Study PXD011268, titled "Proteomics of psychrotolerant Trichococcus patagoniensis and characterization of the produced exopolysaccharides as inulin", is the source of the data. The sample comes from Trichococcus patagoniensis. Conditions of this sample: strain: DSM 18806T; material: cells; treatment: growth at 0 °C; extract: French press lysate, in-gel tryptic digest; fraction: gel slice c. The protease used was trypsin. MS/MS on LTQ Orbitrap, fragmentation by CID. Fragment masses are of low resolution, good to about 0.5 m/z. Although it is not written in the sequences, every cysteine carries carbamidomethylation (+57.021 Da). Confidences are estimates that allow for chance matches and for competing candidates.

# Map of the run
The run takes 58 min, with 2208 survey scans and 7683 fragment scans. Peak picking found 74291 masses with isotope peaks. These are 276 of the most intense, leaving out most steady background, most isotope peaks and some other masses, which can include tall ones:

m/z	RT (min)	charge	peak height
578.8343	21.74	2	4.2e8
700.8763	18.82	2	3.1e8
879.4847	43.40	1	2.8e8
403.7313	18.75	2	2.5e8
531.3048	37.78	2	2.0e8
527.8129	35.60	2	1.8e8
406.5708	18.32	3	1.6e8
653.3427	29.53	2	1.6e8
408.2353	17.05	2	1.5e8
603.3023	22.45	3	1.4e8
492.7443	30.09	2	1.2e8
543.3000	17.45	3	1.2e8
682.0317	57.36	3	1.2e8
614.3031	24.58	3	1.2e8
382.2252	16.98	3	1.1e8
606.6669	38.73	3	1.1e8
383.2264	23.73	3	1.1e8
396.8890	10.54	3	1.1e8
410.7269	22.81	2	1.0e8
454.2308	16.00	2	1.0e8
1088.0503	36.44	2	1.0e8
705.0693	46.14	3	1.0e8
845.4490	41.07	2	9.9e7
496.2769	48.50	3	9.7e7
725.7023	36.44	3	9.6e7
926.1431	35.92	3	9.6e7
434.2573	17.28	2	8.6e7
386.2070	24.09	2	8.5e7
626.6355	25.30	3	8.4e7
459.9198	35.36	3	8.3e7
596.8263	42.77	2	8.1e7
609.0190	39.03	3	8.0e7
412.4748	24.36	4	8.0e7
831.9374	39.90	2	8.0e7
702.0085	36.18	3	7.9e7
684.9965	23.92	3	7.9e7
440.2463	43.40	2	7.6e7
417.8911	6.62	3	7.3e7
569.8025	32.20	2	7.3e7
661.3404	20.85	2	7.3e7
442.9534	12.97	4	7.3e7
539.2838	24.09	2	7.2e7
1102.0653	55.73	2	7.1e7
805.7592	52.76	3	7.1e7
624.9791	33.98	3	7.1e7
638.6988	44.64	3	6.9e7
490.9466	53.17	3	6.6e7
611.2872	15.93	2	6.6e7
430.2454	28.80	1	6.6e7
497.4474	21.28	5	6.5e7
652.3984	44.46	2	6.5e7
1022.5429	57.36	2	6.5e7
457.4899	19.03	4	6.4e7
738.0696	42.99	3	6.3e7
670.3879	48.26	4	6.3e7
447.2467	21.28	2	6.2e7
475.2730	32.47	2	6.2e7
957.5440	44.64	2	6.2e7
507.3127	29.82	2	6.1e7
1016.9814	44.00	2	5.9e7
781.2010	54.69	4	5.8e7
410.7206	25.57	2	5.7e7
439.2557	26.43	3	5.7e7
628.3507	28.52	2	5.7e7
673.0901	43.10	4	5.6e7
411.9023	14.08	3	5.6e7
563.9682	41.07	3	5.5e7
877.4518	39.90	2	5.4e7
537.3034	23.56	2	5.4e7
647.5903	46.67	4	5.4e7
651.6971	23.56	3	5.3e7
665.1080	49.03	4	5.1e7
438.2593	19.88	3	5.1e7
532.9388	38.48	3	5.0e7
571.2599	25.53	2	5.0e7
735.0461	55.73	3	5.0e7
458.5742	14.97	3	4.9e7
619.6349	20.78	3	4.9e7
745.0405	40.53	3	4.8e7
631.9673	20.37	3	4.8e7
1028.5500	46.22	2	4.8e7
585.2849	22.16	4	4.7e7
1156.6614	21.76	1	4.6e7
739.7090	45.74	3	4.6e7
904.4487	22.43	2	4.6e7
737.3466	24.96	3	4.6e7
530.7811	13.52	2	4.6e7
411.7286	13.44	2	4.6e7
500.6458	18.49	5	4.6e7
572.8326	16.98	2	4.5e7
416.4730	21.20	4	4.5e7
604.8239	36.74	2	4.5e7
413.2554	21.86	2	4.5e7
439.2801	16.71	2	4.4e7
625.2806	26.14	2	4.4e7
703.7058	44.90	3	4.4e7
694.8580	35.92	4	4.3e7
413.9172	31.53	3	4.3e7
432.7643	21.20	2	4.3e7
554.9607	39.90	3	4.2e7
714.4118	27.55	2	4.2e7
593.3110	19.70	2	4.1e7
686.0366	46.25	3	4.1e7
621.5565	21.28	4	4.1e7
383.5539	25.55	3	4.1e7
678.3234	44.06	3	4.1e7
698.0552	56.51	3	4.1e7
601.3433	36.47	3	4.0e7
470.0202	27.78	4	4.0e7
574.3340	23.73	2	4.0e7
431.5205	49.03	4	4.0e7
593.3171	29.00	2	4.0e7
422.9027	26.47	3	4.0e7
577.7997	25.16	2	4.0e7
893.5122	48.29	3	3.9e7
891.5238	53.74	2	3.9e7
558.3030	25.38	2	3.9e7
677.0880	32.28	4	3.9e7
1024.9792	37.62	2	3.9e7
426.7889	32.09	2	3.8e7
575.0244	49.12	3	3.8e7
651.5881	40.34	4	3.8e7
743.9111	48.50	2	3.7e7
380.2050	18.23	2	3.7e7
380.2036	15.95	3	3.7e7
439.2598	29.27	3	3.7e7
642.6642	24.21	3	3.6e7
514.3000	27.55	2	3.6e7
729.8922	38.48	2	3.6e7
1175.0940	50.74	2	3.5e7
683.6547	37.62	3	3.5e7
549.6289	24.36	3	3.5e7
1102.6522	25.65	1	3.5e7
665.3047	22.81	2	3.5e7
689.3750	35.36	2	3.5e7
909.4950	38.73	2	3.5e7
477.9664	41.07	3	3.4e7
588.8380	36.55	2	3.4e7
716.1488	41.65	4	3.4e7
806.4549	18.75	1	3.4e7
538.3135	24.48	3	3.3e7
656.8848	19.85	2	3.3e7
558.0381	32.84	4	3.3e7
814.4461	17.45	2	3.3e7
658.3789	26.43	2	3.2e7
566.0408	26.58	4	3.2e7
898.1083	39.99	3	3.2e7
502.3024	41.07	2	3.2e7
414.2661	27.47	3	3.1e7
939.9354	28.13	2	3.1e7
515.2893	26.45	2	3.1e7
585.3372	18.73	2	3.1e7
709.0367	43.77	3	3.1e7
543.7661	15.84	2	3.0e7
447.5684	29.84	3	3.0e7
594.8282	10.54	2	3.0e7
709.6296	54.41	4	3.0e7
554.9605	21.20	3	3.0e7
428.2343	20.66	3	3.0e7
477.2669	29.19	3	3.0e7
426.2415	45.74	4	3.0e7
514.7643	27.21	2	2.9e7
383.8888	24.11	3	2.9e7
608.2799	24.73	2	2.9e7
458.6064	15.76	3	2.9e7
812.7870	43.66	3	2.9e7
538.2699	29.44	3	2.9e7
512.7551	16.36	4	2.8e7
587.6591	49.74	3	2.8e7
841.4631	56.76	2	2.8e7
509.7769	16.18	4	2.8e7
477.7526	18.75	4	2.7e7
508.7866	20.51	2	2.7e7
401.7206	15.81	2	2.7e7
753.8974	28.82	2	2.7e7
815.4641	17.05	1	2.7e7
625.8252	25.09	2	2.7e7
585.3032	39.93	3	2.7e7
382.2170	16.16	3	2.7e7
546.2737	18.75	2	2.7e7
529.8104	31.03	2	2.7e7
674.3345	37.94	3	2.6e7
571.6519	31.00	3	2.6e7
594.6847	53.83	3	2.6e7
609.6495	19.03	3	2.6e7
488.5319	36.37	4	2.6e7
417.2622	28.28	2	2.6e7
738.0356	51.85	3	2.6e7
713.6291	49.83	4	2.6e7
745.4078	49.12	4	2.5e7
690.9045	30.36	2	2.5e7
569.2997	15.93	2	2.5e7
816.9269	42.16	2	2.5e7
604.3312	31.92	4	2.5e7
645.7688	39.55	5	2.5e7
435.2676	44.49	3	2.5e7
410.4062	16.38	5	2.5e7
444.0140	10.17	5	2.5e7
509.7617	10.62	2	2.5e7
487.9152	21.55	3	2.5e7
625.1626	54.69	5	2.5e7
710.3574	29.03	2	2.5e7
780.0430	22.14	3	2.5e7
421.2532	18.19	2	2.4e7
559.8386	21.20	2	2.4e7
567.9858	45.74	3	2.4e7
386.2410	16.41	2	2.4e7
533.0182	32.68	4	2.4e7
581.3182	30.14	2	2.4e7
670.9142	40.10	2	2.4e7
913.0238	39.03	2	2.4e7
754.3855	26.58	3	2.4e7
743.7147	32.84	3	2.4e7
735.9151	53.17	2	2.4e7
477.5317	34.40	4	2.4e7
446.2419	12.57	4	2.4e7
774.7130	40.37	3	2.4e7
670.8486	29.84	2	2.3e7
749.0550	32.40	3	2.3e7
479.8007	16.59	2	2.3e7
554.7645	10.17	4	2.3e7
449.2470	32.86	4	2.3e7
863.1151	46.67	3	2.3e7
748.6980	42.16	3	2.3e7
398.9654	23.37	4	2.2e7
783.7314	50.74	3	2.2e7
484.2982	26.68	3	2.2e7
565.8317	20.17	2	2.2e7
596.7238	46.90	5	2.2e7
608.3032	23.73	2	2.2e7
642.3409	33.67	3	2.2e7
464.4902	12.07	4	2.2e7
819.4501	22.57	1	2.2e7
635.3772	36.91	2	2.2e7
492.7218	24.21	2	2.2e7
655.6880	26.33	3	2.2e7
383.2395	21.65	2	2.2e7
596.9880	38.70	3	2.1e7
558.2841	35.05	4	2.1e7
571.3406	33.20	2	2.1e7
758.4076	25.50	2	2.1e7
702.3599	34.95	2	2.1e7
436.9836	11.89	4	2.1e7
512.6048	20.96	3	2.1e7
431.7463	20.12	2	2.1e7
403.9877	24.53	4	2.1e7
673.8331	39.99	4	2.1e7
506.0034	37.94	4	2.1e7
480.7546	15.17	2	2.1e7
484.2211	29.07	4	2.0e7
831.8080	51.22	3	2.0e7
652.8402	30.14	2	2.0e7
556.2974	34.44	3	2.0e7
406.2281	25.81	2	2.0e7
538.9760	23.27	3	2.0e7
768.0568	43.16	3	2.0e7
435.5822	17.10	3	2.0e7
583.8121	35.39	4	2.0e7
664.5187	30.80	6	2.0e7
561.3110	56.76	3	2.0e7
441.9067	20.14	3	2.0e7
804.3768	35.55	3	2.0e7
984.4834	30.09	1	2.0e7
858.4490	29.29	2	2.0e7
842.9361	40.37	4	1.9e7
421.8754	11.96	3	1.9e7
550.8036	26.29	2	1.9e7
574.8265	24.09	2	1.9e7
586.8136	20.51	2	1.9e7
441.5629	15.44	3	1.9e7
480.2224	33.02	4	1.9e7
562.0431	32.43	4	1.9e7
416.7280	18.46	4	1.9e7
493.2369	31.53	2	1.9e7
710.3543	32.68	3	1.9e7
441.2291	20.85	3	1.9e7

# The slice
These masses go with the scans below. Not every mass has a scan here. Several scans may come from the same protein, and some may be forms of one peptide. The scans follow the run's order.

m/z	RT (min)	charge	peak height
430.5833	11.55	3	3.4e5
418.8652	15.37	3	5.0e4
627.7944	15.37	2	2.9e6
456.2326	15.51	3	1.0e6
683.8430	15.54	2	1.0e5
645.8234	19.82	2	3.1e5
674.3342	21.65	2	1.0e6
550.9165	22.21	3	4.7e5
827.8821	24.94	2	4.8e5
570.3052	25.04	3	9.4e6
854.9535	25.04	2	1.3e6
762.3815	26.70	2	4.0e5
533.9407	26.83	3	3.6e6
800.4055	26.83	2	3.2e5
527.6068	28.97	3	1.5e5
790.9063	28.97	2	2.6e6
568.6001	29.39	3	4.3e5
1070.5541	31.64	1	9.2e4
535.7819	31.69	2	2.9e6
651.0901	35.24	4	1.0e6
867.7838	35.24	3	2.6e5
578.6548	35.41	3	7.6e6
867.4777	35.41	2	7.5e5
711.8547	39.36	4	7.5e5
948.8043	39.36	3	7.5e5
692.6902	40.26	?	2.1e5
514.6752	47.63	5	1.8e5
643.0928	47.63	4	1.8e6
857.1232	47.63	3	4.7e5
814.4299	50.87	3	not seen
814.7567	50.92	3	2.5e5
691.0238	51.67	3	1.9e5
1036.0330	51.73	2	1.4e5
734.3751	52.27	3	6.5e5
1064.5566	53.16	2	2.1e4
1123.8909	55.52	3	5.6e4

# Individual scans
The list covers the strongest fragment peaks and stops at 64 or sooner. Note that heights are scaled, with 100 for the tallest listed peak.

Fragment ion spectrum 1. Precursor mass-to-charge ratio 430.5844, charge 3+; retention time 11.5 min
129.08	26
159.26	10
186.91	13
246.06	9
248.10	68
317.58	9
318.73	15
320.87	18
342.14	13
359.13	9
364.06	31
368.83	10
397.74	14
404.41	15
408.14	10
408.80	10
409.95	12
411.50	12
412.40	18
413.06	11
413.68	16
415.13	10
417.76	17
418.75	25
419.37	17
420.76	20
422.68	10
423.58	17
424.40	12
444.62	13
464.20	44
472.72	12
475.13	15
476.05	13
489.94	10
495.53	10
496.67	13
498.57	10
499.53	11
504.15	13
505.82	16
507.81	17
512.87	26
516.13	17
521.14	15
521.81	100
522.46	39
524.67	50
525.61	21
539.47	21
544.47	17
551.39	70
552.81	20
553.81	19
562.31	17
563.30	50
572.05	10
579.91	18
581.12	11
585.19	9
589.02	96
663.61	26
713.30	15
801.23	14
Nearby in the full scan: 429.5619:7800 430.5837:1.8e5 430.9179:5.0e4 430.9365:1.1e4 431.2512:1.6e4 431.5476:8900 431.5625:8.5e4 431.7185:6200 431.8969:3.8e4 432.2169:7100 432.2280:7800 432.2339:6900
Putative IDs:
- IKKELDVSETK: 0.99
Protein: Putative N6-adenine-specific DNA methylase (C8U37_10954, A0A2T5IKE1)
Peak assignments: [(129.08, "y(1)-H2O"), (248.10, "y(2)"), (364.06, "b(6) 2+"), (413.68, "b(7) 2+"), (464.20, "y(4)"), (521.81, "b(9) 2+"), (524.67, "y(9) 2+"), (563.30, "y(5)"), (589.02, "y(10) 2+")]

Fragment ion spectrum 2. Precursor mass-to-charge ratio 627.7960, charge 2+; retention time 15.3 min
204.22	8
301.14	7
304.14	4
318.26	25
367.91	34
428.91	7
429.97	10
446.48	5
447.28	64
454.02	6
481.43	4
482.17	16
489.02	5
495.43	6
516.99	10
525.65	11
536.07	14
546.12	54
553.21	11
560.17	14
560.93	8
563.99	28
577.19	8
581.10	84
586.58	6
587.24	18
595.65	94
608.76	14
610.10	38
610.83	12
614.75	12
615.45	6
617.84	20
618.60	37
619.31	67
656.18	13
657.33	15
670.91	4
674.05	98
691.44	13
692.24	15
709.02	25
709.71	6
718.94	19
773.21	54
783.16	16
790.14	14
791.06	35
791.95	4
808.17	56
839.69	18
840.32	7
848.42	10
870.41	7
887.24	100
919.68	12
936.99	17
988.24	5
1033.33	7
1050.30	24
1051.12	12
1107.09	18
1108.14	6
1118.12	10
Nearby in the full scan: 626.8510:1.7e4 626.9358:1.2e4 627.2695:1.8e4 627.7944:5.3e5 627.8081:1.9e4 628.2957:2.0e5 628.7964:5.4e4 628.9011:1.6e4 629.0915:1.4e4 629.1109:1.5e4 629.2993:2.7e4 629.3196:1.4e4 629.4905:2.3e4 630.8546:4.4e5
Putative IDs:
- M(+15.99)GYNVQVENGK: 0.99
Protein: Putative N6-adenine-specific DNA methylase (C8U37_10954, A0A2T5IKE1)
Peak assignments: [(367.91, "b(3)"), (428.91, "y(4)-H2O"), (429.97, "y(4)-NH3"), (447.28, "y(4)"), (454.02, "a(4)"), (482.17, "b(4)"), (525.65, "y(9) 2+"), (546.12, "y(5)"), (563.99, "b(5)-NH3"), (581.10, "b(5)"), (618.60, "precursor-H2O 2+"), (656.18, "y(6)-H2O"), (674.05, "y(6)"), (709.02, "b(6)"), (773.21, "y(7)"), (790.14, "b(7)-H2O"), (808.17, "b(7)"), (887.24, "y(8)"), (936.99, "b(8)"), (1050.30, "y(9)")]

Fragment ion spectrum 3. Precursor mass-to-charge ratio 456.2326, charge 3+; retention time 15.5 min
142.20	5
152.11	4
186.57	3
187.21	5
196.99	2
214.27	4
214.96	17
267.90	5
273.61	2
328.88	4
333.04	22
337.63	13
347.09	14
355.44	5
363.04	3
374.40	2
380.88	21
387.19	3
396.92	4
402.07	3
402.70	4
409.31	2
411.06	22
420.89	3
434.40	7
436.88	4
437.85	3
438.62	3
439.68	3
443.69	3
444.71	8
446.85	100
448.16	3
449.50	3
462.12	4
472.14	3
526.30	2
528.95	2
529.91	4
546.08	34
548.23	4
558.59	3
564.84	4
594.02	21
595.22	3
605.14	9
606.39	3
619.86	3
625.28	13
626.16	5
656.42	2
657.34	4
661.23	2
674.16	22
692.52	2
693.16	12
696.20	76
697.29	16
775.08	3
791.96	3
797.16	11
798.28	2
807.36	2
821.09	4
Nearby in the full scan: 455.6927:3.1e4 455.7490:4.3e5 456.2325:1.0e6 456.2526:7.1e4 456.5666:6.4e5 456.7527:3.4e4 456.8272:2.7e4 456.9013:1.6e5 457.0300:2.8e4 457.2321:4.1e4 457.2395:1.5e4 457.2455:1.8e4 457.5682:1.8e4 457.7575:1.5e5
Relative to scan 2, this peptide measures about 112.10 Da heavier. Shared peaks include scan 2's y(4), y(5) and y(6). Shifted by that mass: scan 2's b(4) to 594.02 (b(5) here), b(5) to 693.16 (b(6) here).
Putative IDs:
- KMGYNVQVENGK: 0.98
Protein: Putative N6-adenine-specific DNA methylase (C8U37_10954, A0A2T5IKE1)
Peak assignments: [(337.63, "y(6) 2+"), (347.09, "b(6) 2+"), (411.06, "b(7) 2+"), (444.71, "y(8) 2+"), (446.85, "y(4)"), (546.08, "y(5)"), (594.02, "b(5)"), (674.16, "y(6)"), (693.16, "b(6)")]

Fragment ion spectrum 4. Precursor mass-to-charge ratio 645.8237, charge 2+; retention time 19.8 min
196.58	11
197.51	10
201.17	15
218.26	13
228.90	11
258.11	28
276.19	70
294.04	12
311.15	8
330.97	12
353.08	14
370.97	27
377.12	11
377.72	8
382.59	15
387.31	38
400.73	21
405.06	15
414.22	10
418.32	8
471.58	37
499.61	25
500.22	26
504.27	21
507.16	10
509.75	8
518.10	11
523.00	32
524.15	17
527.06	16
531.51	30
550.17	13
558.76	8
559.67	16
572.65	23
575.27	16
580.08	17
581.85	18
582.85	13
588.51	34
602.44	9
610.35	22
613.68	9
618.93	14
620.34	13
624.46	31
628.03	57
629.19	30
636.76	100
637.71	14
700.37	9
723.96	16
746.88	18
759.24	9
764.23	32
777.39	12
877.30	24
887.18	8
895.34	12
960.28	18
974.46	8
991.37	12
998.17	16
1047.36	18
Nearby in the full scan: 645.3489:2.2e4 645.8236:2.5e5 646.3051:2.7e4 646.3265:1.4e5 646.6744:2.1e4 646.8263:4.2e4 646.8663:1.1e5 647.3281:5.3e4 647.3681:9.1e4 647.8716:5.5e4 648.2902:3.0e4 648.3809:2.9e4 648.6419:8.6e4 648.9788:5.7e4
Putative IDs:
- DIANITM(+15.99)GQSPK: 0.85
Protein: Type I restriction enzyme S subunit (C8U37_10868, A0A2T5IL04)
Peak assignments: [(228.90, "b(2)"), (330.97, "y(3)"), (382.59, "y(7) 2+"), (414.22, "b(4)"), (527.06, "b(5)"), (531.51, "y(10) 2+"), (588.51, "y(11) 2+"), (636.76, "precursor-H2O 2+"), (764.23, "y(7)"), (877.30, "y(8)"), (960.28, "b(9)"), (974.46, "y(9)-NH3"), (991.37, "y(9)"), (1047.36, "b(10)")]

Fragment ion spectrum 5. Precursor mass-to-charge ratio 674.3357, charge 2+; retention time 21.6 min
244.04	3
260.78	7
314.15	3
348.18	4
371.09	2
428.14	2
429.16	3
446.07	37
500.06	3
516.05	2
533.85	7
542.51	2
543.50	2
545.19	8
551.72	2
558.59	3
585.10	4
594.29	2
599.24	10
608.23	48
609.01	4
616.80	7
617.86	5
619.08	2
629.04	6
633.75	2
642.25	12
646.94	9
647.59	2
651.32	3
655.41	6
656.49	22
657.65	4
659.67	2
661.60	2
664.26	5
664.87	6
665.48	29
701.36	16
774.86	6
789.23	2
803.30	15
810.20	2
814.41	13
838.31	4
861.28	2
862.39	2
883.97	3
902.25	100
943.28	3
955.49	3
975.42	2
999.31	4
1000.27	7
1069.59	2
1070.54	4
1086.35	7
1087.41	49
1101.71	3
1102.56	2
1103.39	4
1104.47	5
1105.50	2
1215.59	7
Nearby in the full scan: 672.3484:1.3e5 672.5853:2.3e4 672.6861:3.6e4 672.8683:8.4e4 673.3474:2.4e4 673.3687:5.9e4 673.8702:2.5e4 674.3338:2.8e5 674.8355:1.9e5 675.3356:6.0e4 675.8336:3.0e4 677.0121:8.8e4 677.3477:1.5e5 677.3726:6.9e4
Putative IDs:
- LM(+15.99)SGEIRVPSEN: 0.99
Protein: Type I restriction enzyme S subunit (C8U37_10868, A0A2T5IL04)
Peak assignments: [(348.18, "b(3)"), (428.14, "y(4)-H2O"), (446.07, "y(4)"), (516.05, "b(5)-H2O"), (545.19, "y(5)"), (599.24, "b(11)-H2O 2+"), (608.23, "b(11) 2+"), (629.04, "b(6)-H2O"), (646.94, "b(6)"), (665.48, "precursor-H2O 2+"), (701.36, "y(6)"), (803.30, "b(7)"), (814.41, "y(7)"), (902.25, "b(8)"), (943.28, "y(8)"), (999.31, "b(9)"), (1000.27, "y(9)"), (1086.35, "b(10)"), (1087.41, "y(10)"), (1215.59, "b(11)")]

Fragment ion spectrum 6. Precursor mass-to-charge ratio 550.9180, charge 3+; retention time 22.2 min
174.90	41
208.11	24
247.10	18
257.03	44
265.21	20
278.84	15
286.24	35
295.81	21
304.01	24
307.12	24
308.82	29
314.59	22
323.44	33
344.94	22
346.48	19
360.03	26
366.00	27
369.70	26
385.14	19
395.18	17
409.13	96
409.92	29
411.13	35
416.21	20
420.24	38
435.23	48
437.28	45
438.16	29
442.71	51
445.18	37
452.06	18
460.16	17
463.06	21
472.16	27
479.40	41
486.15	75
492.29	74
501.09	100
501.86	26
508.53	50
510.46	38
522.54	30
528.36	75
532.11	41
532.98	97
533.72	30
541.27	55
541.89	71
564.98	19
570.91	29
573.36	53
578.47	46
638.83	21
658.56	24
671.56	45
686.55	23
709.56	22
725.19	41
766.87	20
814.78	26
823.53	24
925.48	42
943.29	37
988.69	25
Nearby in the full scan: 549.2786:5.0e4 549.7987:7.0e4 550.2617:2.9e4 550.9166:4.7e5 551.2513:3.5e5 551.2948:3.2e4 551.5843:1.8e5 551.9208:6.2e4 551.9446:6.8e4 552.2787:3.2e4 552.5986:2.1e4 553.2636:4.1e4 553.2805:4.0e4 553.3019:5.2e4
Putative IDs: unknown

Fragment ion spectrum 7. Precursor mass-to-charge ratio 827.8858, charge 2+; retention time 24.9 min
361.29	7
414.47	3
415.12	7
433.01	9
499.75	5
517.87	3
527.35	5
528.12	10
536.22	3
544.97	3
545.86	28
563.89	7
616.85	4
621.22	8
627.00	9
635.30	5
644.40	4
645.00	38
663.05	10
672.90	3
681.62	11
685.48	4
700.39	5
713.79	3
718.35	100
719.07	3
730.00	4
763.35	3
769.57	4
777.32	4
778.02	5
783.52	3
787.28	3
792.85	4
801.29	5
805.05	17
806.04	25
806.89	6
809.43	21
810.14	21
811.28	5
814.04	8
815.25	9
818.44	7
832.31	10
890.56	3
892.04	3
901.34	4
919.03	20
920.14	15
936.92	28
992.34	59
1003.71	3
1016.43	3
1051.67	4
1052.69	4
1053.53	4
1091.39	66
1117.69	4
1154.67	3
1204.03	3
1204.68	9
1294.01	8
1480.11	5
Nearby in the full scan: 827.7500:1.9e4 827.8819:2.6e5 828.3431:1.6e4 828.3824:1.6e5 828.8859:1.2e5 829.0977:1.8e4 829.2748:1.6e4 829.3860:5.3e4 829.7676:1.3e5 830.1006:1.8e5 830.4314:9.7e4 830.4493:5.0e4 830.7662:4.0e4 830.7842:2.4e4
Putative IDs:
- EYGTIVCNPPYGER: 0.99
Protein: Putative N6-adenine-specific DNA methylase (C8U37_10954, A0A2T5IKE1)
Peak assignments: [(361.29, "y(3)"), (433.01, "b(4)-H2O"), (536.22, "a(5)"), (621.22, "y(5)"), (635.30, "a(6)"), (663.05, "b(6)"), (681.62, "y(12) 2+"), (700.39, "y(6)-H2O"), (718.35, "y(6)"), (763.35, "y(13) 2+"), (815.25, "y(7)-NH3"), (832.31, "y(7)"), (992.34, "y(8)"), (1016.43, "b(9)-H2O"), (1091.39, "y(9)"), (1204.68, "y(10)")]

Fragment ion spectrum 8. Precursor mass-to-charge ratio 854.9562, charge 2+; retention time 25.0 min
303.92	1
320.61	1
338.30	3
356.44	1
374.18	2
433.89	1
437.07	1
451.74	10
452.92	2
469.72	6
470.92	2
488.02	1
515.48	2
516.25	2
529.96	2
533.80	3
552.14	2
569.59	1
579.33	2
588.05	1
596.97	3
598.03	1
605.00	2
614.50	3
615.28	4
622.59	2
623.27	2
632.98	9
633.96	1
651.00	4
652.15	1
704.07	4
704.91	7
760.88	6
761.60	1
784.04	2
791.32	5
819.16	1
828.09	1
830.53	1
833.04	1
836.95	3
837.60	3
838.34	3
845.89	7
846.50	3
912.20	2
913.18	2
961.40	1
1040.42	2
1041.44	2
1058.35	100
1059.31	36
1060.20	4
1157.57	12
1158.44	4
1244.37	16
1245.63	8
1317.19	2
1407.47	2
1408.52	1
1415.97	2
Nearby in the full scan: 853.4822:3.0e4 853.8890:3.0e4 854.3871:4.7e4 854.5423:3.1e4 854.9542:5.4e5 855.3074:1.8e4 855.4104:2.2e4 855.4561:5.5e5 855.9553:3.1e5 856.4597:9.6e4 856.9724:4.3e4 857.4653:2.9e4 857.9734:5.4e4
Putative IDs:
- STLYSVPDCQAIVKK: 0.99
Protein: Putative N6-adenine-specific DNA methylase (C8U37_10954, A0A2T5IKE1)
Peak assignments: [(579.33, "y(10) 2+"), (632.98, "b(6)-H2O"), (633.96, "b(6)-H2O M+1"), (651.00, "b(6)"), (652.15, "b(6) M+1"), (760.88, "y(13) 2+"), (845.89, "precursor-H2O 2+"), (1058.35, "y(9)"), (1059.31, "y(9) M+1"), (1157.57, "y(10)"), (1158.44, "y(10) M+1"), (1244.37, "y(11)"), (1407.47, "y(12)"), (1408.52, "y(12) M+1")]

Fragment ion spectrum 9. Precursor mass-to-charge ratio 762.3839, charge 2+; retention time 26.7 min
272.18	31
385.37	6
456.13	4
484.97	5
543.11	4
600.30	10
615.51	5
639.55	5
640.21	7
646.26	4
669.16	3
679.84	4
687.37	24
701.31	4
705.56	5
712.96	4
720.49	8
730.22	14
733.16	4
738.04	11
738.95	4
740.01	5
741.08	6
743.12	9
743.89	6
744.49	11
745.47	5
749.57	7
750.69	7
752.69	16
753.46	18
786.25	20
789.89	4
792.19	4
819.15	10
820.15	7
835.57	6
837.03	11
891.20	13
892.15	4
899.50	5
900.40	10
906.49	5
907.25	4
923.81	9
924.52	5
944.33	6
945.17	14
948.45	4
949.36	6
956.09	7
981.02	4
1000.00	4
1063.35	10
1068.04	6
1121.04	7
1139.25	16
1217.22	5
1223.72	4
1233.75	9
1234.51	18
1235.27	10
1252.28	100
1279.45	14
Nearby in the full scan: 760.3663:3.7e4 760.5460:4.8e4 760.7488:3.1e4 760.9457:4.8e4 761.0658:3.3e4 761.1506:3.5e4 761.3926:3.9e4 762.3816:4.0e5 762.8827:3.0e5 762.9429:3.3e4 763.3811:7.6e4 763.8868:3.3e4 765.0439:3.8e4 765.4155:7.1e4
Putative IDs:
- MISENYVSGSAIPR: 0.99
Protein: Type I restriction enzyme S subunit (C8U37_10868, A0A2T5IL04)
Peak assignments: [(272.18, "y(2)"), (456.13, "y(4)"), (543.11, "y(5)"), (600.30, "y(6)"), (640.21, "y(12) 2+"), (669.16, "y(7)-H2O"), (687.37, "y(7)"), (738.04, "b(6)"), (738.95, "b(6) M+1"), (753.46, "precursor-H2O 2+"), (786.25, "y(8)"), (819.15, "b(7)-H2O"), (837.03, "b(7)"), (949.36, "y(9)"), (1063.35, "y(10)"), (1139.25, "b(11)"), (1234.51, "b(12)-H2O"), (1252.28, "b(12)"), (1279.45, "y(12)")]

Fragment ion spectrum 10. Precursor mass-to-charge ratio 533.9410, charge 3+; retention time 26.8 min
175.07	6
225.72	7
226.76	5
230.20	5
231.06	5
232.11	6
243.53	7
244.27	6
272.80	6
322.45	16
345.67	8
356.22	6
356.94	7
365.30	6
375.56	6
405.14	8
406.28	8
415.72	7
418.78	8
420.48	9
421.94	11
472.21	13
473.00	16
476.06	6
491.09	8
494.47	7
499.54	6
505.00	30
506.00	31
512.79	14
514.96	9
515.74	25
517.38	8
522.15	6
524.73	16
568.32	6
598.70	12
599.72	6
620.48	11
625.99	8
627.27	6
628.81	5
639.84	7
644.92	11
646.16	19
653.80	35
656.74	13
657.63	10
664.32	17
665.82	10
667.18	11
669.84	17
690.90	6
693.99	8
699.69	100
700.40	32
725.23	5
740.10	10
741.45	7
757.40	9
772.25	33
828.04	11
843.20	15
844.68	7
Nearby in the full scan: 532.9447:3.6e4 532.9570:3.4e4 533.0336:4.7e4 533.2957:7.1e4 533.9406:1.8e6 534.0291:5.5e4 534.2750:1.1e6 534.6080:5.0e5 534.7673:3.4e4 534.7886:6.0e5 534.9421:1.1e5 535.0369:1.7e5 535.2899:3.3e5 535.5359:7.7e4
Putative IDs:
- SNAEKAGVADYVTFK: 0.99
Protein: Putative N6-adenine-specific DNA methylase (C8U37_10954, A0A2T5IKE1)
Peak assignments: [(421.94, "y(7) 2+"), (472.21, "b(10) 2+ or y(8) 2+"), (476.06, "y(4)-H2O"), (505.00, "y(14) 3+"), (653.80, "b(13) 2+"), (664.32, "y(12) 2+"), (699.69, "y(13) 2+"), (772.25, "y(6)"), (843.20, "y(7)")]

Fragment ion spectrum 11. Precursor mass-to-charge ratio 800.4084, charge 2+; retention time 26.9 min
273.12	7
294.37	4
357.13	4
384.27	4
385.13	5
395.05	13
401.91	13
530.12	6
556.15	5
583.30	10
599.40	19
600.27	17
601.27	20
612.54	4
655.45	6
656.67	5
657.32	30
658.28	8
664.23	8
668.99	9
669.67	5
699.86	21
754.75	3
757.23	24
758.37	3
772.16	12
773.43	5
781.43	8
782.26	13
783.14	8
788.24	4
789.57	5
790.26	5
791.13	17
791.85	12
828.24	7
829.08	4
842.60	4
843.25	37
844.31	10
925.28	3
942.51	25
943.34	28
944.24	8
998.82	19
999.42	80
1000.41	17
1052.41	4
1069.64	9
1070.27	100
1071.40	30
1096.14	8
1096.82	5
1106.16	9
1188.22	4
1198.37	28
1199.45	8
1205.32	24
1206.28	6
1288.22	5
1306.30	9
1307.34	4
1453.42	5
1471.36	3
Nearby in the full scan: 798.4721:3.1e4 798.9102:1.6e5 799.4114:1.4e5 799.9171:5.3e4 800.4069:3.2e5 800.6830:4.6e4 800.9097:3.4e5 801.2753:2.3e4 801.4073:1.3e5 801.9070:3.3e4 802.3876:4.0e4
Same neutral mass as scan 10, at another charge and at about the same time. Recurring here: that scan's y(6), y(7), y(12) 2+ and y(13) 2+.
Putative IDs:
- SNAEKAGVADYVTFK: 0.99
Protein: Putative N6-adenine-specific DNA methylase (C8U37_10954, A0A2T5IKE1)
Peak assignments: [(273.12, "b(3)"), (385.13, "b(4)-NH3"), (395.05, "y(3)"), (401.91, "b(4)"), (530.12, "b(5)"), (583.30, "b(6)-H2O"), (601.27, "b(6)"), (657.32, "y(5)"), (664.23, "y(12) 2+"), (699.86, "y(13) 2+"), (757.23, "b(8)"), (758.37, "b(8) M+1"), (772.16, "y(6)"), (791.13, "precursor-H2O 2+"), (828.24, "b(9)"), (829.08, "b(9) M+1"), (843.25, "y(7)"), (844.31, "y(7) M+1"), (942.51, "y(8)"), (943.34, "b(10)"), (944.24, "b(10) M+1"), (999.42, "y(9)"), (1000.41, "y(9) M+1"), (1052.41, "y(10)-H2O"), (1070.27, "y(10)"), (1071.40, "y(10) M+1"), (1106.16, "b(11)"), (1198.37, "y(11)"), (1199.45, "y(11) M+1"), (1205.32, "b(12)"), (1206.28, "b(12) M+1"), (1306.30, "b(13)"), (1307.34, "b(13) M+1"), (1453.42, "b(14)")]

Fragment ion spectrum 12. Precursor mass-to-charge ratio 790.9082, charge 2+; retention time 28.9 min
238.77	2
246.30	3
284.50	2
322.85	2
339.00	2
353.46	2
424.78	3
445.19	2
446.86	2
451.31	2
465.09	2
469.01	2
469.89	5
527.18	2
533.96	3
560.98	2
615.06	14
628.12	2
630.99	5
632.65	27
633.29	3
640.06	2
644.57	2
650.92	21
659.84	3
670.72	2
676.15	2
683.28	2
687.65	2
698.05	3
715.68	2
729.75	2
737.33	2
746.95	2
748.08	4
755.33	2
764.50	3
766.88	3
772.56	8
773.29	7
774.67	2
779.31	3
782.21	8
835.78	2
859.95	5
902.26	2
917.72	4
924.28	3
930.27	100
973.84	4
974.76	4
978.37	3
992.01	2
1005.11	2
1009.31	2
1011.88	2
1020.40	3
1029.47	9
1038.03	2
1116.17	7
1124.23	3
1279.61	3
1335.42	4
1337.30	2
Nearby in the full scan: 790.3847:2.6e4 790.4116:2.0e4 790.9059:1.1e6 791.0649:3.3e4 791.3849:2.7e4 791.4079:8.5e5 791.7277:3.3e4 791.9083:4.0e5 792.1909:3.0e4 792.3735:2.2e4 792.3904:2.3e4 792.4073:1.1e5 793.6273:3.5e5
Compared with scan 8, the neutral mass is about 128.10 Da lighter. Shared peaks include scan 8's b(6). Moved by the same mass: scan 8's y(9) to 930.27 (y(8) here), y(10) to 1029.47 (y(9) here), y(12) to 1279.61 (y(11) here).
Putative IDs:
- STLYSVPDCQAIVK: 0.99
Protein: Putative N6-adenine-specific DNA methylase (C8U37_10954, A0A2T5IKE1)
Peak assignments: [(465.09, "b(4)"), (533.96, "b(5)-H2O"), (633.29, "b(6)-H2O"), (650.92, "b(6)"), (748.08, "b(7)"), (930.27, "y(8)"), (1029.47, "y(9)"), (1279.61, "y(11)"), (1335.42, "b(12)")]

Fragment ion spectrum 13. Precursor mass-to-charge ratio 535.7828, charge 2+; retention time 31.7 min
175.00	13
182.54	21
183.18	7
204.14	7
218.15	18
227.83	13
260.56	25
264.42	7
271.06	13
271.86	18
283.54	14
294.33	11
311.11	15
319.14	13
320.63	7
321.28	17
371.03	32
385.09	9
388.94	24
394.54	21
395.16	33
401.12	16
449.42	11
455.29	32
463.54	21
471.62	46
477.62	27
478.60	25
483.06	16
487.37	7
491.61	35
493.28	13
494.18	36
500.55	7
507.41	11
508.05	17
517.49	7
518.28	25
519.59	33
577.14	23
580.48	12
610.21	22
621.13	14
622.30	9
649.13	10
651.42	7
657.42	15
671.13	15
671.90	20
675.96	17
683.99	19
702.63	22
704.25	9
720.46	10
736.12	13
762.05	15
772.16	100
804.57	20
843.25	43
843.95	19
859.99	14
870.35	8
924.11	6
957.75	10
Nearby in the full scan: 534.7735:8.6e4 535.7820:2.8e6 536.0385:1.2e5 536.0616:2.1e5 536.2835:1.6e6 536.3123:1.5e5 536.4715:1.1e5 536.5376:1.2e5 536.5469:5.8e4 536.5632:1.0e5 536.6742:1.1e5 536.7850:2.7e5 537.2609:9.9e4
Compared with scan 11, the neutral mass is about 529.25 Da lighter. Shared peaks include that scan's y(3), y(6) and y(7). Shifted by that mass: scan 11's b(11) to 577.14 (b(6) here).
Putative IDs:
- AGVADYVTFK: 0.99
Protein: Putative N6-adenine-specific DNA methylase (C8U37_10954, A0A2T5IKE1)
Peak assignments: [(271.06, "a(4)"), (395.16, "y(3)"), (471.62, "y(8) 2+"), (494.18, "y(4)"), (577.14, "b(6)"), (772.16, "y(6)"), (843.25, "y(7)")]

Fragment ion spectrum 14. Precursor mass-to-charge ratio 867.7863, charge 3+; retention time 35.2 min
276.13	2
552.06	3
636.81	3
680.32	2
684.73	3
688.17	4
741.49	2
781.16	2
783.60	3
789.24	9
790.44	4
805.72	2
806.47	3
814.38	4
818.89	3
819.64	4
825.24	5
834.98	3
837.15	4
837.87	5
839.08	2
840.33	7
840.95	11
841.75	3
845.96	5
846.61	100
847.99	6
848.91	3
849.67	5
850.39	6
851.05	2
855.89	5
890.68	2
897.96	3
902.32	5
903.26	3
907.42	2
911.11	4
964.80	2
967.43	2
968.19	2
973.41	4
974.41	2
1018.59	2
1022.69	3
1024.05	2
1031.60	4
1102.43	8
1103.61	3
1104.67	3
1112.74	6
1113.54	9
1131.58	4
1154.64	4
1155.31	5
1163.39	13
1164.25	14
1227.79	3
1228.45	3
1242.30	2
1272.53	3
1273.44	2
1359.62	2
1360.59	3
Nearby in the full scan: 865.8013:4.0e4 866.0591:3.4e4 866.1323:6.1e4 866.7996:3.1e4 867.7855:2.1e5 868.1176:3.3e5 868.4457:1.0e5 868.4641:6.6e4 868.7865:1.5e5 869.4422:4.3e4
Putative IDs:
- M(+15.99)KTYQLM(+15.99)ATAASGIEAITGNELKK: 0.99
Protein: Putative N6-adenine-specific DNA methylase (C8U37_10954, A0A2T5IKE1)
Peak assignments: [(636.81, "y(12) 2+"), (680.32, "y(13) 2+"), (781.16, "b(6)"), (789.24, "y(7)"), (850.39, "b(16) 2+"), (902.32, "y(8)"), (903.26, "y(8) M+1"), (967.43, "y(19) 2+"), (973.41, "y(9)"), (974.41, "y(9) M+1"), (1031.60, "y(20) 2+"), (1102.43, "y(10)"), (1103.61, "y(10) M+1"), (1113.54, "y(21) 2+"), (1163.39, "y(22) 2+"), (1164.25, "b(22) 2+"), (1272.53, "y(12)"), (1273.44, "y(12) M+1"), (1359.62, "y(13)")]

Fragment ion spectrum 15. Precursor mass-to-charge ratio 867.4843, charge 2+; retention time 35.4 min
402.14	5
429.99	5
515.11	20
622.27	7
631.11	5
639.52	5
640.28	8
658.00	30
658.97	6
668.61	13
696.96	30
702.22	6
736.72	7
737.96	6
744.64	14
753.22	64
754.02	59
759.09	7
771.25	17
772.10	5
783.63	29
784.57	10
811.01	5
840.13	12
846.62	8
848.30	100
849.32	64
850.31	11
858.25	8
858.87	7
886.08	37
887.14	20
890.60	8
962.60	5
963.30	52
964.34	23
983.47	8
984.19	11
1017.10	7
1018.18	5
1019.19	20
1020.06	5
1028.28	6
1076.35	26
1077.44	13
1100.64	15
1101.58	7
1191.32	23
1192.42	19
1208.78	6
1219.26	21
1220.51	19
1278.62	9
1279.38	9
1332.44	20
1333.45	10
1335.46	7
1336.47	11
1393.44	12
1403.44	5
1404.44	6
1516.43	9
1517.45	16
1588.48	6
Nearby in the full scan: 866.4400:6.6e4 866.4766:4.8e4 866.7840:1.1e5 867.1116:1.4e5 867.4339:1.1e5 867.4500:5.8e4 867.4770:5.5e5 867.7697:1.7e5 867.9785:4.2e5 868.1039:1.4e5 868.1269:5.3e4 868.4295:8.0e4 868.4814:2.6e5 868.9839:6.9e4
Putative IDs:
- LDIGGSDIDPHVIAIAK: 0.99
Protein: Putative N6-adenine-specific DNA methylase (C8U37_10954, A0A2T5IKE1)
Peak assignments: [(402.14, "y(4)"), (515.11, "y(5)"), (639.52, "y(12) 2+"), (658.00, "b(7)"), (658.97, "b(7) M+1"), (668.61, "y(13) 2+"), (696.96, "y(14) 2+"), (702.22, "b(14) 2+"), (753.22, "y(15) 2+"), (771.25, "b(8)"), (772.10, "b(8) M+1"), (848.30, "y(8)"), (849.32, "y(8) M+1"), (858.25, "precursor-H2O 2+"), (886.08, "b(9)"), (887.14, "b(9) M+1"), (963.30, "y(9)"), (964.34, "y(9) M+1"), (1076.35, "y(10)"), (1077.44, "y(10) M+1"), (1191.32, "y(11) or a(12)"), (1219.26, "b(12)"), (1278.62, "y(12)"), (1332.44, "b(13)"), (1333.45, "b(13) M+1"), (1335.46, "y(13)"), (1403.44, "b(14)"), (1516.43, "b(15)")]

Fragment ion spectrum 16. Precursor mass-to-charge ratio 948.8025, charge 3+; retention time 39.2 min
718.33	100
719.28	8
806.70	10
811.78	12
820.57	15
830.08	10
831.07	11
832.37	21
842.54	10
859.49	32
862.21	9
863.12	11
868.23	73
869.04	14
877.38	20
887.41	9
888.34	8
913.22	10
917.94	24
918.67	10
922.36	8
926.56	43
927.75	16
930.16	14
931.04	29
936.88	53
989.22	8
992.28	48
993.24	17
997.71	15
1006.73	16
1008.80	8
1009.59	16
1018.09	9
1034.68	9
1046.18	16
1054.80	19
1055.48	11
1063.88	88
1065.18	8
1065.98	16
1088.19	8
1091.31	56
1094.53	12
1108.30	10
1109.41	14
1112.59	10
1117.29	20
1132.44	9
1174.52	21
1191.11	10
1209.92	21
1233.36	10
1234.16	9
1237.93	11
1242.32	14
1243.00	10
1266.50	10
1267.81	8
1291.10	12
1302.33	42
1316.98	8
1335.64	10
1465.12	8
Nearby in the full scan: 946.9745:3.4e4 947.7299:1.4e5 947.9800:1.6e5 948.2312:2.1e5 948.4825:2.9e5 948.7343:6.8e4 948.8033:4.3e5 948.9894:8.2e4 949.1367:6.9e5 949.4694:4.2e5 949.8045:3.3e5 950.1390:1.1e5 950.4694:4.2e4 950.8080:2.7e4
Compared with scan 7, the neutral mass is about 1189.63 Da heavier. Shared peaks include scan 7's y(6), y(7), y(8) and y(9).
Putative IDs:
- QLALADFTTTKEYGTIVCNPPYGER: 0.99
Protein: Putative N6-adenine-specific DNA methylase (C8U37_10954, A0A2T5IKE1)
Peak assignments: [(718.33, "y(6)"), (719.28, "y(6) M+1"), (832.37, "y(7)"), (877.38, "b(16) 2+"), (992.28, "y(8)"), (1063.88, "b(19) 2+"), (1091.31, "y(9)"), (1112.59, "b(20) 2+"), (1117.29, "y(19) 2+"), (1174.52, "y(20) 2+"), (1209.92, "y(21) 2+"), (1266.50, "y(22) 2+"), (1302.33, "y(23) 2+"), (1335.64, "b(24) 2+")]

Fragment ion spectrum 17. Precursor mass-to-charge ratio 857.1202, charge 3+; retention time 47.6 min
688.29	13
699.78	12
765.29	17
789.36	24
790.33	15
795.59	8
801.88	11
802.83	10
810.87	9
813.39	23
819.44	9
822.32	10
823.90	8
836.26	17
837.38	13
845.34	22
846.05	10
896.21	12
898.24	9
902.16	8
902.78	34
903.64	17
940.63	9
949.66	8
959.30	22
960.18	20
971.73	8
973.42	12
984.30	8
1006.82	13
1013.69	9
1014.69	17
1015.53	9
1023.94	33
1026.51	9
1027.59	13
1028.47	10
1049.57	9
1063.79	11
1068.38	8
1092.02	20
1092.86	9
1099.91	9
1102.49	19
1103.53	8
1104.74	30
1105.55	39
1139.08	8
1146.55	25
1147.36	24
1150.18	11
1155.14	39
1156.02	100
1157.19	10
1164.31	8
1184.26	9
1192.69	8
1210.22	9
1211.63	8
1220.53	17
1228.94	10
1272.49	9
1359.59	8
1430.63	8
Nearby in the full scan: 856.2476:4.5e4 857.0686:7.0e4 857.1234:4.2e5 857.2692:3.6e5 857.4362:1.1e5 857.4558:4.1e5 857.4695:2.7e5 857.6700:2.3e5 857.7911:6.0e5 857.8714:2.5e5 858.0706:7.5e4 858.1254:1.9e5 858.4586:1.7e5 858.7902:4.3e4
Relative to scan 14, this peptide measures about 32.00 Da lighter. Shared peaks include scan 14's y(7), y(9), y(10) and y(13).
Putative IDs:
- MKTYQLMATAASGIEAITGNELKK: 0.99
Protein: Putative N6-adenine-specific DNA methylase (C8U37_10954, A0A2T5IKE1)
Peak assignments: [(688.29, "y(6)"), (765.29, "b(6)"), (789.36, "y(7)"), (790.33, "y(7) M+1"), (801.88, "y(16) 2+"), (902.78, "y(18) 2+"), (973.42, "y(9)"), (1023.94, "y(20) 2+"), (1068.38, "b(9)"), (1102.49, "y(10)"), (1103.53, "y(10) M+1"), (1105.55, "y(21) 2+"), (1156.02, "y(22) 2+"), (1359.59, "y(13)"), (1430.63, "y(14)")]

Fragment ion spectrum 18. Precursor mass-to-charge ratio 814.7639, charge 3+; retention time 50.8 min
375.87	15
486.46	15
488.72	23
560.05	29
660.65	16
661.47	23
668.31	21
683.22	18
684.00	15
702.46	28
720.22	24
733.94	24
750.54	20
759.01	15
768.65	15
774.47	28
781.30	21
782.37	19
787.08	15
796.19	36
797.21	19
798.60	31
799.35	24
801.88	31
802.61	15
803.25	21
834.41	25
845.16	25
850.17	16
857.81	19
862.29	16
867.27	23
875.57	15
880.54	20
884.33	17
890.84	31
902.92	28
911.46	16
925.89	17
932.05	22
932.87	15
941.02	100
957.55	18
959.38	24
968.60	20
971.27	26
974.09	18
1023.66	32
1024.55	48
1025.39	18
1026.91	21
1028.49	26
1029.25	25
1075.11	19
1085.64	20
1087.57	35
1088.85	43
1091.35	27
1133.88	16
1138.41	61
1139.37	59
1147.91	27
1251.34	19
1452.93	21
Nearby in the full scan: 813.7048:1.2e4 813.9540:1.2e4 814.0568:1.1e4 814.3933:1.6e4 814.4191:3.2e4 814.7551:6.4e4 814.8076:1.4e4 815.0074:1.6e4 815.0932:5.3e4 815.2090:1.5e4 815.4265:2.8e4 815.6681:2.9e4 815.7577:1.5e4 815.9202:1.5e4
Putative IDs:
- MKTYQLMATAASGIEAITGNELK selected as M+1: 0.99
Protein: Putative N6-adenine-specific DNA methylase (C8U37_10954, A0A2T5IKE1)
Peak assignments: [(560.05, "y(5)"), (774.47, "y(7)"), (798.60, "b(15) 2+"), (834.41, "b(16) 2+"), (845.16, "y(8)"), (890.84, "b(17) 2+"), (941.02, "b(18) 2+"), (959.38, "y(19) 2+"), (1026.91, "b(20) 2+"), (1087.57, "y(10)"), (1091.35, "b(21) 2+ or y(21) 2+"), (1147.91, "b(22) 2+")]

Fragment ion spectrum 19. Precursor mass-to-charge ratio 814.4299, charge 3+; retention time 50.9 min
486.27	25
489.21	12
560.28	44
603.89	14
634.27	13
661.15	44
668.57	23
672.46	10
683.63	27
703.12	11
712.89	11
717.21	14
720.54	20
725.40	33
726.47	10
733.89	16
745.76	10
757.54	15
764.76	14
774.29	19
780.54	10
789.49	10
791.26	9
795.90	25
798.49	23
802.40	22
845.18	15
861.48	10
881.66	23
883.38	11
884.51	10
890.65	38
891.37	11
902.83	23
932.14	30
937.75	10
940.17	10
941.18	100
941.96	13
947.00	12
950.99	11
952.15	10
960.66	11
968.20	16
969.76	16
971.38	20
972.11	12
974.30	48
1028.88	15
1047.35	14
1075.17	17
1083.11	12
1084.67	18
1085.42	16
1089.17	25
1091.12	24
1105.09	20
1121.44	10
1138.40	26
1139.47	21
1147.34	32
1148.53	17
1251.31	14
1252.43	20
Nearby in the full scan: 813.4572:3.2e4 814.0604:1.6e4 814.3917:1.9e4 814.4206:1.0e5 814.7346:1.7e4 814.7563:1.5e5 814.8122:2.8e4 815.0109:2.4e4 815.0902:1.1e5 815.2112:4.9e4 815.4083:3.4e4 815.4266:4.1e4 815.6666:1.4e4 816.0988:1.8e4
Relative to scan 17, the neutral mass is about 128.07 Da lighter. Shifted by that mass: scan 17's y(6) to 560.28 (y(5) here), y(7) to 661.15 (y(6) here), y(9) to 845.18 (y(8) here), y(10) to 974.30 (y(9) here).
Putative IDs:
- MKTYQLMATAASGIEAITGNELK: 0.90
Protein: Putative N6-adenine-specific DNA methylase (C8U37_10954, A0A2T5IKE1)
Peak assignments: [(560.28, "y(5)"), (661.15, "y(6)"), (725.40, "b(14)-H2O 2+"), (774.29, "y(7)"), (845.18, "y(8)"), (890.65, "b(17) 2+"), (941.18, "b(18) 2+"), (974.30, "y(9)"), (1121.44, "b(10)-H2O")]

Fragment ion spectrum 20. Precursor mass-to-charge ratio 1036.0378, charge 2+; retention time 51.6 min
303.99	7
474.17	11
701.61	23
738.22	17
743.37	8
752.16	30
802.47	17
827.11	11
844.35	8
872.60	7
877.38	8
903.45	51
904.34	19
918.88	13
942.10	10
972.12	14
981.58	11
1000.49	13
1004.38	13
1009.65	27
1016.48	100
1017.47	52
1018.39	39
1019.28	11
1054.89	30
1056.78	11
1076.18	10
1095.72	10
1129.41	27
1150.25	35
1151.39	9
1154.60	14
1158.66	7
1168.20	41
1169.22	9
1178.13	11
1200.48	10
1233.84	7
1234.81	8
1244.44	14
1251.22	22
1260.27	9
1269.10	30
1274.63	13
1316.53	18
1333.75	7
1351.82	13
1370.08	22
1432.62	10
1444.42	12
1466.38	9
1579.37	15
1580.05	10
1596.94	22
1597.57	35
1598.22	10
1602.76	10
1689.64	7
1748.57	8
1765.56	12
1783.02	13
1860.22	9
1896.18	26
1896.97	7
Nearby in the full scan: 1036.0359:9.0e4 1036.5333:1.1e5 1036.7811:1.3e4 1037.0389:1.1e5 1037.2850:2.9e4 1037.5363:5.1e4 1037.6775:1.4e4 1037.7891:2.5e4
Putative IDs:
- AYFSGTEADIITTNLWLR: 0.99
Protein: Putative N6-adenine-specific DNA methylase (C8U37_10954, A0A2T5IKE1)
Peak assignments: [(474.17, "y(3)"), (738.22, "b(7)-H2O"), (802.47, "y(6)"), (827.11, "b(8)"), (903.45, "y(7)"), (904.34, "y(7) M+1"), (918.88, "y(16) 2+"), (942.10, "b(9)"), (1000.49, "y(17) 2+"), (1016.48, "y(8)"), (1017.47, "y(8) M+1"), (1129.41, "y(9)"), (1150.25, "b(11)-H2O"), (1151.39, "b(11)-H2O M+1"), (1168.20, "b(11)"), (1169.22, "b(11) M+1"), (1244.44, "y(10)"), (1444.42, "y(12)"), (1466.38, "b(14)-H2O"), (1597.57, "b(15)"), (1602.76, "y(14)"), (1689.64, "y(15)"), (1765.56, "b(16)-H2O")]

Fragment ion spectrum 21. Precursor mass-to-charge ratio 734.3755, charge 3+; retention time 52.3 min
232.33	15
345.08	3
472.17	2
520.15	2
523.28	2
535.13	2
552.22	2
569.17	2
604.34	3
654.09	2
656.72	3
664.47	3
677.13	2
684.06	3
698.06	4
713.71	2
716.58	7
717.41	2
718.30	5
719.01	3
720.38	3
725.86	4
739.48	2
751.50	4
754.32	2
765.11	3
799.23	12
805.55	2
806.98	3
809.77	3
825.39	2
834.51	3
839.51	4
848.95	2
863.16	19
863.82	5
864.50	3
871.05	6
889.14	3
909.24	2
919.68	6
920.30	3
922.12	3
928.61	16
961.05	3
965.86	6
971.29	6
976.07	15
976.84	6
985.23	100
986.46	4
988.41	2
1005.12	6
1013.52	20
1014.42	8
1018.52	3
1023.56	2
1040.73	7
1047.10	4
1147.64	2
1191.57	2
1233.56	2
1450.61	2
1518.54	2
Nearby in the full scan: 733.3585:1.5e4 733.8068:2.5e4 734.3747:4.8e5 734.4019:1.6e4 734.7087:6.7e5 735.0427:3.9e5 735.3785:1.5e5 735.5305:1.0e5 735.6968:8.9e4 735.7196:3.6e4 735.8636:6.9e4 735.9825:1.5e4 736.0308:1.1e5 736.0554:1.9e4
Putative IDs:
- NIHTGEILSVGEEAFQMLGR: 0.99
Protein: Cell shape-determining protein MreB (mreB, A0A2T5IR81)
Peak assignments: [(232.33, "y(2)"), (523.28, "b(5)"), (604.34, "y(5)"), (719.01, "y(13) 2+"), (751.50, "y(6)"), (799.23, "b(15) 2+"), (863.16, "b(16) 2+"), (928.61, "b(17) 2+"), (985.23, "b(18) 2+")]

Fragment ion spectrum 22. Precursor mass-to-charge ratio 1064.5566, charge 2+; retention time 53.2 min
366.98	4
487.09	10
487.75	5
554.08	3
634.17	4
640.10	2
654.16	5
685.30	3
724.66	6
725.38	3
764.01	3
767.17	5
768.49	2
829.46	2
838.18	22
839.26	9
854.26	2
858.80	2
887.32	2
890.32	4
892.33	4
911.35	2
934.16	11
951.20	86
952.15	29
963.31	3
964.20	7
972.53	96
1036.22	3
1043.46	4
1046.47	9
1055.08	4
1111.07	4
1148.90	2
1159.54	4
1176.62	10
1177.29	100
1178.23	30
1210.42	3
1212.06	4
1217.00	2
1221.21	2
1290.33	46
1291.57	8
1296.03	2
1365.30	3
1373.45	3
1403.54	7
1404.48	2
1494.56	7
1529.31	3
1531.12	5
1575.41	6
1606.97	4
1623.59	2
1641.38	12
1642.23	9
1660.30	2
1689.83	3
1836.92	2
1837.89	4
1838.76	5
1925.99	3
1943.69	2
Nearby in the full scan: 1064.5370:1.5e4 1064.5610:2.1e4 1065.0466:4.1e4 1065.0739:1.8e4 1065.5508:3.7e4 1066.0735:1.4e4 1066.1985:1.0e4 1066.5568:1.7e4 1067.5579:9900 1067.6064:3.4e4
Putative IDs:
- ALPWEQILPMDAEFPVSGK: 0.90
Protein: Putative N6-adenine-specific DNA methylase (C8U37_10954, A0A2T5IKE1)
Peak assignments: [(487.09, "y(5)"), (634.17, "y(6)"), (838.18, "b(7)"), (839.26, "b(7) M+1"), (934.16, "b(8)-NH3"), (951.20, "b(8)"), (952.15, "b(8) M+1"), (972.53, "y(17) 2+"), (1177.29, "y(11)"), (1178.23, "y(11) M+1"), (1290.33, "y(12)"), (1365.30, "b(12)"), (1403.54, "y(13)"), (1404.48, "y(13) M+1"), (1494.56, "b(13)"), (1623.59, "b(14)-H2O"), (1641.38, "b(14)"), (1642.23, "b(14) M+1"), (1837.89, "b(16)"), (1838.76, "b(16) M+1"), (1943.69, "y(17)")]

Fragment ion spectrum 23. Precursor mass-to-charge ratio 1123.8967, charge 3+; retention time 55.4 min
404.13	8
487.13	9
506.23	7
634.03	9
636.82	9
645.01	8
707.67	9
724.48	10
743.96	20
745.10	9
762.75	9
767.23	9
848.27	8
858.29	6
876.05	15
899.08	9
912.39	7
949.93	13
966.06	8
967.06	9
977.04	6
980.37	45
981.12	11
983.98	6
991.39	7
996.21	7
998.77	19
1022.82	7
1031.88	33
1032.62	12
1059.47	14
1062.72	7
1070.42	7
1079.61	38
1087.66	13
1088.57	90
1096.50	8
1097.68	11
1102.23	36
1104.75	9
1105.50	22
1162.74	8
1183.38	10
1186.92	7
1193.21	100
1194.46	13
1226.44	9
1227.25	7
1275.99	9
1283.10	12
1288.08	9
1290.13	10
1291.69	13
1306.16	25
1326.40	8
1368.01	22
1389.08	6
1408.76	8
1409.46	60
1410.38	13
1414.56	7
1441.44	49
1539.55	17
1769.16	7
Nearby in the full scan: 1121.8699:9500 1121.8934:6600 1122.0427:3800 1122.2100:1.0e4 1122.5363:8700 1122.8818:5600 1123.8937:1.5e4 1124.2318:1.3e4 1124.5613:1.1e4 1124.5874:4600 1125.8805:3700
Putative IDs:
- TFDDLFEQTKALPWEQILPM(+15.99)DAEFPVSGK selected as M+1: 0.90
Protein: Putative N6-adenine-specific DNA methylase (C8U37_10954, A0A2T5IKE1)
Peak assignments: [(487.13, "y(5)"), (634.03, "y(6)"), (980.37, "y(17) 2+"), (996.21, "b(8)"), (1022.82, "b(17)-H2O 2+"), (1031.88, "b(17) 2+"), (1079.61, "b(18)-H2O 2+"), (1088.57, "b(18) 2+"), (1096.50, "y(10)"), (1186.92, "y(21) 2+"), (1193.21, "y(11)"), (1368.01, "b(23) 2+"), (1389.08, "y(24) 2+"), (1409.46, "b(12)"), (1410.38, "b(12) M+1"), (1441.44, "b(24) 2+"), (1539.55, "b(26) 2+")]

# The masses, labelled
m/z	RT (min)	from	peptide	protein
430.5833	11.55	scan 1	IKKELDVSETK	Putative N6-adenine-specific DNA methylase (A0A2T5IKE1)
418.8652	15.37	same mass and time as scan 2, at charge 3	M(+15.99)GYNVQVENGK	Putative N6-adenine-specific DNA methylase (A0A2T5IKE1)
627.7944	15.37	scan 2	M(+15.99)GYNVQVENGK	Putative N6-adenine-specific DNA methylase (A0A2T5IKE1)
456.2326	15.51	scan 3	KMGYNVQVENGK	Putative N6-adenine-specific DNA methylase (A0A2T5IKE1)
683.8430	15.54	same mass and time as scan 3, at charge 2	KMGYNVQVENGK	Putative N6-adenine-specific DNA methylase (A0A2T5IKE1)
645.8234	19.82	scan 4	DIANITM(+15.99)GQSPK	Type I restriction enzyme S subunit (A0A2T5IL04)
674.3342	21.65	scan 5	LM(+15.99)SGEIRVPSEN	Type I restriction enzyme S subunit (A0A2T5IL04)
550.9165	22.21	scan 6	unassigned	-
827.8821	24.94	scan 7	EYGTIVCNPPYGER	Putative N6-adenine-specific DNA methylase (A0A2T5IKE1)
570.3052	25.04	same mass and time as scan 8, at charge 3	STLYSVPDCQAIVKK	Putative N6-adenine-specific DNA methylase (A0A2T5IKE1)
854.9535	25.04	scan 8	STLYSVPDCQAIVKK	Putative N6-adenine-specific DNA methylase (A0A2T5IKE1)
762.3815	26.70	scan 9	MISENYVSGSAIPR	Type I restriction enzyme S subunit (A0A2T5IL04)
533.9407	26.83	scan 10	SNAEKAGVADYVTFK	Putative N6-adenine-specific DNA methylase (A0A2T5IKE1)
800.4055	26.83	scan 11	SNAEKAGVADYVTFK	Putative N6-adenine-specific DNA methylase (A0A2T5IKE1)
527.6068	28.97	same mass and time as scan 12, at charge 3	STLYSVPDCQAIVK	Putative N6-adenine-specific DNA methylase (A0A2T5IKE1)
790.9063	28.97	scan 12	STLYSVPDCQAIVK	Putative N6-adenine-specific DNA methylase (A0A2T5IKE1)
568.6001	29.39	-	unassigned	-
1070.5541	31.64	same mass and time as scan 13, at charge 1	AGVADYVTFK	Putative N6-adenine-specific DNA methylase (A0A2T5IKE1)
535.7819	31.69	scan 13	AGVADYVTFK	Putative N6-adenine-specific DNA methylase (A0A2T5IKE1)
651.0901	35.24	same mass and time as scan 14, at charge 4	M(+15.99)KTYQLM(+15.99)ATAASGIEAITGNELKK	Putative N6-adenine-specific DNA methylase (A0A2T5IKE1)
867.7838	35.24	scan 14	M(+15.99)KTYQLM(+15.99)ATAASGIEAITGNELKK	Putative N6-adenine-specific DNA methylase (A0A2T5IKE1)
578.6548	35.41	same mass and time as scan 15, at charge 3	LDIGGSDIDPHVIAIAK	Putative N6-adenine-specific DNA methylase (A0A2T5IKE1)
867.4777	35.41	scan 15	LDIGGSDIDPHVIAIAK	Putative N6-adenine-specific DNA methylase (A0A2T5IKE1)
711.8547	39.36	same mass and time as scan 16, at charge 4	QLALADFTTTKEYGTIVCNPPYGER	Putative N6-adenine-specific DNA methylase (A0A2T5IKE1)
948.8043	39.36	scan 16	QLALADFTTTKEYGTIVCNPPYGER	Putative N6-adenine-specific DNA methylase (A0A2T5IKE1)
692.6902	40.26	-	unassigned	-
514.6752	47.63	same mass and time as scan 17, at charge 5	MKTYQLMATAASGIEAITGNELKK	Putative N6-adenine-specific DNA methylase (A0A2T5IKE1)
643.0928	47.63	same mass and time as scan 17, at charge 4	MKTYQLMATAASGIEAITGNELKK	Putative N6-adenine-specific DNA methylase (A0A2T5IKE1)
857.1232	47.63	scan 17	MKTYQLMATAASGIEAITGNELKK	Putative N6-adenine-specific DNA methylase (A0A2T5IKE1)
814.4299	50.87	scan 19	MKTYQLMATAASGIEAITGNELK	Putative N6-adenine-specific DNA methylase (A0A2T5IKE1)
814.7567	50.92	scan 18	MKTYQLMATAASGIEAITGNELK selected as M+1	Putative N6-adenine-specific DNA methylase (A0A2T5IKE1)
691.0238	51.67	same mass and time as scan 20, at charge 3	AYFSGTEADIITTNLWLR	Putative N6-adenine-specific DNA methylase (A0A2T5IKE1)
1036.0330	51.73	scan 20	AYFSGTEADIITTNLWLR	Putative N6-adenine-specific DNA methylase (A0A2T5IKE1)
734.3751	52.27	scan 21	NIHTGEILSVGEEAFQMLGR	mreB
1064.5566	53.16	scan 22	ALPWEQILPMDAEFPVSGK	Putative N6-adenine-specific DNA methylase (A0A2T5IKE1)
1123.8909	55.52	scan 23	TFDDLFEQTKALPWEQILPM(+15.99)DAEFPVSGK selected as M+1	Putative N6-adenine-specific DNA methylase (A0A2T5IKE1)

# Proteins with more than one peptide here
- Scans 1, 2, 3, 7, 8, 10, 11, 12, 13, 14, 15, 16, 17, 18, 19, 20, 22 and 23: 15 peptides of Putative N6-adenine-specific DNA methylase (C8U37_10954, A0A2T5IKE1). These scans cover residues 1-53, 69-97, 101-115, 253-309 and 378-388 of its 390 residues.
- Scans 4, 5 and 9: 3 peptides of Type I restriction enzyme S subunit (C8U37_10868, A0A2T5IL04). These scans cover residues 128-141, 235-246 and 403-414 of its 414 residues.